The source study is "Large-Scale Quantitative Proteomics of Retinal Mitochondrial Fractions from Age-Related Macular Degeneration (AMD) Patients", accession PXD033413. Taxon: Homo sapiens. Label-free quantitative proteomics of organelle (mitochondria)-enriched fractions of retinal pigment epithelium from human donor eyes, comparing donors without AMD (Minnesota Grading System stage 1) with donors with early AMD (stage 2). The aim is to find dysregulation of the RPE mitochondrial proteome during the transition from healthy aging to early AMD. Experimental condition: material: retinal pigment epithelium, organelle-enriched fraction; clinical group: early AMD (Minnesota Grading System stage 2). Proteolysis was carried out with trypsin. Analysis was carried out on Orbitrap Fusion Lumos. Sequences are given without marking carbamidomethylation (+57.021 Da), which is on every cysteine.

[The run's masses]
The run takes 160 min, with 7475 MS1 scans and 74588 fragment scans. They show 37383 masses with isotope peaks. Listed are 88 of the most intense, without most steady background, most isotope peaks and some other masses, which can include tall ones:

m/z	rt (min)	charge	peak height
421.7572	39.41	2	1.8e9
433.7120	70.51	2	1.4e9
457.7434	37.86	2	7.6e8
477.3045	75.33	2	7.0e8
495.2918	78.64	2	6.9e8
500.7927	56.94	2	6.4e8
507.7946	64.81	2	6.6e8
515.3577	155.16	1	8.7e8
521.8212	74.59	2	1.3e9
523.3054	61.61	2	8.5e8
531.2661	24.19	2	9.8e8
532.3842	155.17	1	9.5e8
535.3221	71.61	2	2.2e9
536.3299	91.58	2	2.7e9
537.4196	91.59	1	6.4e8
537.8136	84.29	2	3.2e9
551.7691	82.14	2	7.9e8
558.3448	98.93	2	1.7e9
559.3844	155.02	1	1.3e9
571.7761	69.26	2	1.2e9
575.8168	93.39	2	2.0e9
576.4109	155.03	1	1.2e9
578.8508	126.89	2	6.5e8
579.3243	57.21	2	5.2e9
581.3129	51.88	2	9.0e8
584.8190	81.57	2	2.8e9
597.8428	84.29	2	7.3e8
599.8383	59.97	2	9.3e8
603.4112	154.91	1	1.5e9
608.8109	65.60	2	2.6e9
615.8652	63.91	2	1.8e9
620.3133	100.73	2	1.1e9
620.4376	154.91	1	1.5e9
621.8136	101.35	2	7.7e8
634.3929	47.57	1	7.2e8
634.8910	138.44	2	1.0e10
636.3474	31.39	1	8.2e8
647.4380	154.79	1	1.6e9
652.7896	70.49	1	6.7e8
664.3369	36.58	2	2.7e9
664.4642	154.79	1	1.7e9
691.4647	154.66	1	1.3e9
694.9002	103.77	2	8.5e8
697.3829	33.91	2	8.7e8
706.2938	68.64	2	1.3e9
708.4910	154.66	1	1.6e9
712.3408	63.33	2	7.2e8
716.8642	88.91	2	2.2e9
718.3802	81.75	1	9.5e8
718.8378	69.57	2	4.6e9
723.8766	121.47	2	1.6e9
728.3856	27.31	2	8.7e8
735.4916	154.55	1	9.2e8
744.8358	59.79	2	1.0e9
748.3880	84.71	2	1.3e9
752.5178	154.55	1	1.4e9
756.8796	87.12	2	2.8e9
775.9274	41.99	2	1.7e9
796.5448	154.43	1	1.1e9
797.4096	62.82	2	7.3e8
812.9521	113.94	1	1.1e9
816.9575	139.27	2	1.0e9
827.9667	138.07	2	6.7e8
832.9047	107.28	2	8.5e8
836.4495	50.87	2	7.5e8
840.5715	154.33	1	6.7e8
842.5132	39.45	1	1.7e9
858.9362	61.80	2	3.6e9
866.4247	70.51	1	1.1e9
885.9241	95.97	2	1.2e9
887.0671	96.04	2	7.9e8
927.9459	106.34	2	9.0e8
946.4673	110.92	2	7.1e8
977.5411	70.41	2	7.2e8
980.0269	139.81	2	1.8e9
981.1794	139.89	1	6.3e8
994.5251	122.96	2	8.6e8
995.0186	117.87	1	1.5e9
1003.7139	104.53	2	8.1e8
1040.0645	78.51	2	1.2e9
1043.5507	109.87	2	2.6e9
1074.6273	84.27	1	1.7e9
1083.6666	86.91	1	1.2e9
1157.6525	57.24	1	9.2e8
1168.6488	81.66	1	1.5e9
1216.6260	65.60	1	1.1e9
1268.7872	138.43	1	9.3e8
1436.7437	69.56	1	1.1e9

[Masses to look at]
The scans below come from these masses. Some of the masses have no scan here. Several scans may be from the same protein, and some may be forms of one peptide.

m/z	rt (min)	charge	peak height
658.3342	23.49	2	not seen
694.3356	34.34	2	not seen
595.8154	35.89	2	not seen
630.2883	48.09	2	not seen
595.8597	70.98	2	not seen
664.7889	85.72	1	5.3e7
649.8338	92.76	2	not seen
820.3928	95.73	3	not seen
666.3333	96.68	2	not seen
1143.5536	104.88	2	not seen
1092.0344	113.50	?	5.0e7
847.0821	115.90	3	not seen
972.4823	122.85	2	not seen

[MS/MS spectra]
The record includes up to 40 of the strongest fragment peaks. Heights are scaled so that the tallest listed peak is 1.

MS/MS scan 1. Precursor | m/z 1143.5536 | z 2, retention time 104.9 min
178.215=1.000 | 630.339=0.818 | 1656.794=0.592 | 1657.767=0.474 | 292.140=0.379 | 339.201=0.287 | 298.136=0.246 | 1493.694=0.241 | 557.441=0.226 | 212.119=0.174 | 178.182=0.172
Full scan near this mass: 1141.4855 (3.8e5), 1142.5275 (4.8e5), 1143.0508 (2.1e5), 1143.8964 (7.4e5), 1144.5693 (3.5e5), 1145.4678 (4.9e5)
Explained peaks:
- b3 +PGH, 292.140
- b6 +PLQ, 630.339
- b13, 1493.694
- b14 +Y, 1656.794
- internal-PLQ, 339.201
Candidate sequences:
#1 PGHPLQPDFFLDEYPEAVSK | about even

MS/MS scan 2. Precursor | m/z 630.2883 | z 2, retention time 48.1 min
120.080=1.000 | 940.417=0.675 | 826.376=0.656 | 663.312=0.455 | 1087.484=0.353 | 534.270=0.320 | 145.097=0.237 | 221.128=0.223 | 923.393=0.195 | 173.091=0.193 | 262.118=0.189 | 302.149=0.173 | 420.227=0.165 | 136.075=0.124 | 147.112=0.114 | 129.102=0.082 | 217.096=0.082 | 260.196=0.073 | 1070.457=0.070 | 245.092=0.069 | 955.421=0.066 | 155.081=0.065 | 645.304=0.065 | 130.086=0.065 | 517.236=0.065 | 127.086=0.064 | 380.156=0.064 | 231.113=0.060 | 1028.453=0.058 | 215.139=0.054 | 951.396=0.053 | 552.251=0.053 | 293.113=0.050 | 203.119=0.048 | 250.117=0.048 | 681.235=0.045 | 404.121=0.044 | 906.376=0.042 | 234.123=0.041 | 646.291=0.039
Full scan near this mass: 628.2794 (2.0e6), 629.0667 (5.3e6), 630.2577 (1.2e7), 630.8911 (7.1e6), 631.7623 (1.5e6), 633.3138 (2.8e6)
Explained peaks:
- y1 +K, 147.112
- y2 +L, 260.196
- y3 +C, 420.227
- y4 +N, 534.270
- y5 +E, 663.312
- y6 +Y, 826.376
- y7 +N, 940.417
- y8 +F, 1087.484
- b2 +AT, 173.091
- y1-H2O, 129.102
- y1-NH3, 130.086
- y5-H2O, 645.304
- y5-NH3, 646.291
- y7-NH3, 923.393
- y8-NH3, 1070.457
- b2-H2O, 155.081
- b3-H2O, 302.149
- a2, 145.097
- internal-FN-CO, 234.123
- internal-FN, 262.118
- internal-YE, 293.113
- internal-ENC, 404.121
- immonium F, 120.080
- immonium Y, 136.075
Candidate sequences:
#1 ATFNYENCLK | almost certain

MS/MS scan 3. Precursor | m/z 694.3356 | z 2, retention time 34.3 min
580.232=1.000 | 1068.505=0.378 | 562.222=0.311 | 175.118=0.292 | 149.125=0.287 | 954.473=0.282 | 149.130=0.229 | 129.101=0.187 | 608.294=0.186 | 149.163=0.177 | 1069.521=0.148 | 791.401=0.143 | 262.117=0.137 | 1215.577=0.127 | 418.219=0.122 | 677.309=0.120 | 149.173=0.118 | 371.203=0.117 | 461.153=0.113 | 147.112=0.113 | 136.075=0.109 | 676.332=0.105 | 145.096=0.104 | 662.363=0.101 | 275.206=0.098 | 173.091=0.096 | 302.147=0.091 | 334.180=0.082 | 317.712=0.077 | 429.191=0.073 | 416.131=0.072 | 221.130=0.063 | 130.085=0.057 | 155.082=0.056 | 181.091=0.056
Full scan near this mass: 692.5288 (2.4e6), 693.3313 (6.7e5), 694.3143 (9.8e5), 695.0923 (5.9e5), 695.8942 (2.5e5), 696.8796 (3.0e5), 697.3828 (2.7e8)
Relative to scan 2, the neutral mass is about 128.09 Da heavier. Shared peaks include scan 2's b2 and y1. Shifted by that mass: scan 2's y4 to 662.363 (y5 here), y5 to 791.401 (y6 here), y6 to 954.473 (y7 here), y7 to 1068.505 (y8 here), y8 to 1215.577 (y9 here).
Explained peaks:
- y1 +K, 147.112
- y2 +K, 275.206
- y5 +NCL, 662.363
- y6 +E, 791.401
- y7 +Y, 954.473
- y8 +N, 1068.505
- y9 +F, 1215.577
- y9 2+, 608.294
- b2 +AT, 173.091
- y1-H2O, 129.101
- y1-NH3, 130.085
- b2-H2O, 155.082
- b3-H2O, 302.147
- b5-NH3, 580.232
- a2, 145.096
- internal-FN, 262.117
- immonium Y, 136.075
Candidate sequences:
#1 ATFNYENCLKK | almost certain

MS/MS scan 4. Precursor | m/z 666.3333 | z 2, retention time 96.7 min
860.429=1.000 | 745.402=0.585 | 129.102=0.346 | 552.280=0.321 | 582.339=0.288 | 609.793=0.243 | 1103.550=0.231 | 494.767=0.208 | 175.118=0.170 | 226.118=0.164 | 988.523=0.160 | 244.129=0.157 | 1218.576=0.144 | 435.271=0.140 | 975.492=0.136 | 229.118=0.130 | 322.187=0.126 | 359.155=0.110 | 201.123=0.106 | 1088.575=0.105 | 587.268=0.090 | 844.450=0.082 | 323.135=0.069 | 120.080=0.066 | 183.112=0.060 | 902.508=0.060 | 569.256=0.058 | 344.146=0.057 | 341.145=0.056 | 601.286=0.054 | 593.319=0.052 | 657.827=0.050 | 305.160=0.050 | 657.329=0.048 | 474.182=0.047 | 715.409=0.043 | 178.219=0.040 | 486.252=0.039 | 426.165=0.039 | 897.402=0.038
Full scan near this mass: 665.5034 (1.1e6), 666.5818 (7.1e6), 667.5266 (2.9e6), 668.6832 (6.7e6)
Explained peaks:
- y1 +R, 175.118
- y2 +F, 322.187
- y3 +L, 435.271
- y4 +F, 582.339
- y5 +Y, 745.402
- y6 +D, 860.429
- y7 +K, 988.523
- y7 2+, 494.767
- y8 +D, 1103.550
- y8 2+, 552.280
- y9 +D, 1218.576
- y9 2+, 609.793
- b2 +LD, 229.118
- b3 +D, 344.146
- b5 +KD, 587.268
- b7 +YF, 897.402
- y2-NH3, 305.160
- y7-NH3 2+, 486.252
- b5-H2O, 569.256
- a2, 201.123
- prec-H2O 2+, 657.329
- prec-NH3 2+, 657.827
- internal-DK, 244.129
- internal-DDK, 359.155
- internal-DYF, 426.165
- internal-DDKD, 474.182
- immonium F, 120.080
Candidate sequences:
#1 LDDKDYFLFR | almost certain

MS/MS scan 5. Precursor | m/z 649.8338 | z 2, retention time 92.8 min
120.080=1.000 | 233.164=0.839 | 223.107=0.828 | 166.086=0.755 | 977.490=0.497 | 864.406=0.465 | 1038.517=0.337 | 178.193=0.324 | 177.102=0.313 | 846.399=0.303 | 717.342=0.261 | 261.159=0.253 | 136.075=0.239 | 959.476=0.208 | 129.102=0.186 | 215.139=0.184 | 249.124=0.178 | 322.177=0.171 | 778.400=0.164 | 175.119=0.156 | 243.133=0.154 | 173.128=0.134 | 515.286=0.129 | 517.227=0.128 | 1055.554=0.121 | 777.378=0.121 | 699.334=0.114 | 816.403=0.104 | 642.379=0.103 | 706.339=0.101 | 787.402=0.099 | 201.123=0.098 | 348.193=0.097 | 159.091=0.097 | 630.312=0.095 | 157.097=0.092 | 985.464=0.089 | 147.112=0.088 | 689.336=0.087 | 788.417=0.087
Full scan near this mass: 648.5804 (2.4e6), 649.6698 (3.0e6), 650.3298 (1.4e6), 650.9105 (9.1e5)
Explained peaks:
- y1 +F, 166.086
- y2 +G, 223.107
- y3 +V, 322.177
- y10, 1038.517
- b2 +FI, 261.159
- b3 +S, 348.193
- b6 +DKD, 706.339
- b7 +A, 777.378
- b8 +S, 864.406
- b9 +I, 977.490
- b8-H2O, 846.399
- b9-H2O, 959.476
- a2, 233.164
- internal-VG-CO, 129.102
- internal-VG, 157.097
- internal-IS-CO, 173.128
- internal-IS, 201.123
- immonium F, 120.080
Candidate sequences:
#1 FISDKDASIVGF | almost certain

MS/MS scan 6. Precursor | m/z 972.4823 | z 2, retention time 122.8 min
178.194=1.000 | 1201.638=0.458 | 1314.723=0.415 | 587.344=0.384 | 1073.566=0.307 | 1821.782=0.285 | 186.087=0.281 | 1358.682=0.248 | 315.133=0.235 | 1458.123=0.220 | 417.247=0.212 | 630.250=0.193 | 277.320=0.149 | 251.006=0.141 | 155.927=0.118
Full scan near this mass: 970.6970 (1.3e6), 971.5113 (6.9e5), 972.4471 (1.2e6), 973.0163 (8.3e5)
Explained peaks:
- y4, 417.247
- y6 +AV, 587.344
- y10, 1073.566
- y11 +Q, 1201.638
- y12 +L, 1314.723
- b2 +NA, 186.087
- b3 +E, 315.133
- b5 +EW, 630.250
Candidate sequences:
#1 NAEEWLQCINVAVAQAK | highly likely

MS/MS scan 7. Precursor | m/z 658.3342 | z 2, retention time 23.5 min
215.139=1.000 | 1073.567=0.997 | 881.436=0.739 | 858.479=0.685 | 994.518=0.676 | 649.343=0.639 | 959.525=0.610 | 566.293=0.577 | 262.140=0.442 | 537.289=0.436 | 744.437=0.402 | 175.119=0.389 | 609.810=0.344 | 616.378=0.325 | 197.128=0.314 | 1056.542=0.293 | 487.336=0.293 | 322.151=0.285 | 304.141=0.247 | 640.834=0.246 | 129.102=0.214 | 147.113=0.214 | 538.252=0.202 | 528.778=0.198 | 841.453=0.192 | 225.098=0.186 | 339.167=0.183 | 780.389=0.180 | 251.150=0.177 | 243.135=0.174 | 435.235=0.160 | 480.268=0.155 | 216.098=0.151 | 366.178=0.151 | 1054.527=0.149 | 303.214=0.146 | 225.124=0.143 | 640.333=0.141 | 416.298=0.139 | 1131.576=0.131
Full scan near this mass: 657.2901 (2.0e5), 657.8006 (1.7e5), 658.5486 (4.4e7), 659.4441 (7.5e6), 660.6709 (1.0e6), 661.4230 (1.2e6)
Explained peaks:
- y1 +K, 147.113
- y2 +D, 262.140
- y4 +FE, 538.252
- y6 +NK, 780.389
- y7 +T, 881.436
- y8 +L, 994.518
- y9 +H, 1131.576
- y9 2+, 566.293
- y10 2+ +S, 609.810
- b3 +PSH, 322.151
- b4 +L, 435.235
- b9, 1054.527
- y1-H2O, 129.102
- b3-H2O, 304.141
Candidate sequences:
#1 PSHLTNKFEDK | almost certain

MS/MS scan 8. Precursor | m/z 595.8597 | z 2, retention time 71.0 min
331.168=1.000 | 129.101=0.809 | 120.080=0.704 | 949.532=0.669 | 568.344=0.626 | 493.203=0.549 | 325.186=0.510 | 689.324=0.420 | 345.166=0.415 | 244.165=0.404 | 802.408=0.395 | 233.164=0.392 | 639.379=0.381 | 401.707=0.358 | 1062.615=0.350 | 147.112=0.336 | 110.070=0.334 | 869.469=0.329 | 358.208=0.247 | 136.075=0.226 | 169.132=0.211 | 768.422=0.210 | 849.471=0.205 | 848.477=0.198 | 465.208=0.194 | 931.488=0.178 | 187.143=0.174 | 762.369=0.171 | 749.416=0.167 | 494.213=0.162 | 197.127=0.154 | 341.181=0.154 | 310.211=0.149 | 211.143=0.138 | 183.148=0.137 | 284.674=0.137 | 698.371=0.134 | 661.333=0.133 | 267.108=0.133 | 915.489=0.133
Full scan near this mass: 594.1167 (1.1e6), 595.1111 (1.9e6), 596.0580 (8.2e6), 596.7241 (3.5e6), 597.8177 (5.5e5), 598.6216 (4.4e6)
Explained peaks:
- y1 +K, 147.112
- y6, 749.416
- y7 +V, 848.477
- y8 +T, 949.532
- y9 +L, 1062.615
- y1-H2O, 129.101
- immonium F, 120.080
Candidate sequences:
#1 KLTVDVQFLK | almost certain

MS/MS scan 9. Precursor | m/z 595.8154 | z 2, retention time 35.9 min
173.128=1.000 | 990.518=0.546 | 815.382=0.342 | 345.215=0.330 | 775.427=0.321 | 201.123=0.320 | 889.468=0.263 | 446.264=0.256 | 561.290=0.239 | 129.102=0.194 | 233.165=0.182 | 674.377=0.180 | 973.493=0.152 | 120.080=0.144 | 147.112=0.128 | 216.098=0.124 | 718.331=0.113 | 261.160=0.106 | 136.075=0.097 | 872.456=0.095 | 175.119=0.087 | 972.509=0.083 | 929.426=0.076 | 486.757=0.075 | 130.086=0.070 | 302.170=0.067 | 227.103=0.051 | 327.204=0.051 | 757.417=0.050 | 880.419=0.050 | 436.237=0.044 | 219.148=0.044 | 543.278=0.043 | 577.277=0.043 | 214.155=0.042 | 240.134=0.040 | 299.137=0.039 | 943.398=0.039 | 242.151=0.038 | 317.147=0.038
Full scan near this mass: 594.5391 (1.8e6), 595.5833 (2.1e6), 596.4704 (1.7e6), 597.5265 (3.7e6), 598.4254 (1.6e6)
Explained peaks:
- y1 +K, 147.112
- y3 +PT, 345.215
- y4 +T, 446.264
- y5 +D, 561.290
- y6 +L, 674.377
- y7 +T, 775.427
- y8 +N, 889.468
- y9 +T, 990.518
- b2 +SL, 201.123
- b3 +T, 302.170
- y1-H2O, 129.102
- y1-NH3, 130.086
- y3-H2O, 327.204
- y5-H2O, 543.278
- y7-H2O, 757.417
- y8-H2O 2+, 436.237
- y9-H2O, 972.509
- y9-NH3, 973.493
- y9-H2O 2+, 486.757
- a2, 173.128
- internal-TN, 216.098
- internal-TNT-H2O, 299.137
- internal-TNT, 317.147
Candidate sequences:
#1 SLTNTLDTPTK | almost certain

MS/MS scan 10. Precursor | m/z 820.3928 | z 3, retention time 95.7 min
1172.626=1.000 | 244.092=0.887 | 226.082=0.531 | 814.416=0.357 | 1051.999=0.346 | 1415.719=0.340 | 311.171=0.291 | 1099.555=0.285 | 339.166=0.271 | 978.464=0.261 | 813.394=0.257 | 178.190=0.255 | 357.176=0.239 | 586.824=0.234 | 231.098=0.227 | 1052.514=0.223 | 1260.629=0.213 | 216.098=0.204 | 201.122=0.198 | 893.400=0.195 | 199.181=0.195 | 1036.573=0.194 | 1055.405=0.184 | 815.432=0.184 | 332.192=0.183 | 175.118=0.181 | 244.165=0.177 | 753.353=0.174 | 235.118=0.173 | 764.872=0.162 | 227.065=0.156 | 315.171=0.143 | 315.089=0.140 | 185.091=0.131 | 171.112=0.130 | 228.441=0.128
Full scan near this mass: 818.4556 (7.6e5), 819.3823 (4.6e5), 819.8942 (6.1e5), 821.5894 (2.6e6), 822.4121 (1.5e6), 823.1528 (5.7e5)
Explained peaks:
- y3 +QGK, 332.192
- y11, 1260.629
- y13 2+ +HM, 764.872
- y14 2+ +P, 813.394
- y17 2+ +GIC, 978.464
- y18 2+ +F, 1051.999
- b2 +EN, 244.092
- b3 +I, 357.176
- b2-H2O, 226.082
- b2-NH3, 227.065
- b3-H2O, 339.166
- a2, 216.098
- internal-GI, 171.112
- internal-TE, 231.098
- internal-PH, 235.118
Candidate sequences:
#1 ENIFGICPHMTEDNKDLIQGK | highly likely

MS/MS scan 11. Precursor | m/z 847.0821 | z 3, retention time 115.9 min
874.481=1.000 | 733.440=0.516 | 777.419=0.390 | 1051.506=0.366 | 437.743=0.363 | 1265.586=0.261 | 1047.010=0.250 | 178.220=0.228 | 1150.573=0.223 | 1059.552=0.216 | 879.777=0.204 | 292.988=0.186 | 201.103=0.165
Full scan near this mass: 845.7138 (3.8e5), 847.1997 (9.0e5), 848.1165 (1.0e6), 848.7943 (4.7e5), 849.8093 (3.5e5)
Explained peaks:
- y7, 777.419
- y8 +P, 874.481
- y8 2+, 437.743
- y10 +NA, 1059.552
- b9, 1051.506
- b10 +V, 1150.573
- b11 +D, 1265.586
Candidate sequences:
#1 VRPFSMFDAVDQSNAPPSFGTLR | highly likely

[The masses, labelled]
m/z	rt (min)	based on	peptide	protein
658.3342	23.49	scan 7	PSHLTNKFEDK	PDIA3
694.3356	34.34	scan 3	ATFNYENCLKK	SLC6A20
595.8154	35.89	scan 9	SLTNTLDTPTK	HSDL2
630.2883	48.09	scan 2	ATFNYENCLK	SLC6A20
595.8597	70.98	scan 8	KLTVDVQFLK	NAAA
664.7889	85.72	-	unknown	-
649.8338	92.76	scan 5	FISDKDASIVGF	PDIA3
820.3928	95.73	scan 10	ENIFGICPHMTEDNKDLIQGK	PDIA3
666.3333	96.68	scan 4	LDDKDYFLFR	HSPE1
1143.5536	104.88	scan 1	PGHPLQPDFFLDEYPEAVSK (uncertain)	HSDL2, if the peptide is right
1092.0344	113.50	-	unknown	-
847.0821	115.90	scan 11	VRPFSMFDAVDQSNAPPSFGTLR	TP53BP2
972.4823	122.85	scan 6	NAEEWLQCINVAVAQAK	VEPH1

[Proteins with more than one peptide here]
- Scans 2 and 3: 2 peptides of Sodium- and chloride-dependent transporter XTRP3 (SLC6A20, Q9NP91). These scans cover residues 302-312 of its 592 residues.
- Scans 5, 7 and 10: 3 peptides of Protein disulfide-isomerase A3 (PDIA3, P30101). These scans cover residues 148-159, 208-218 and 238-258 of its 505 residues.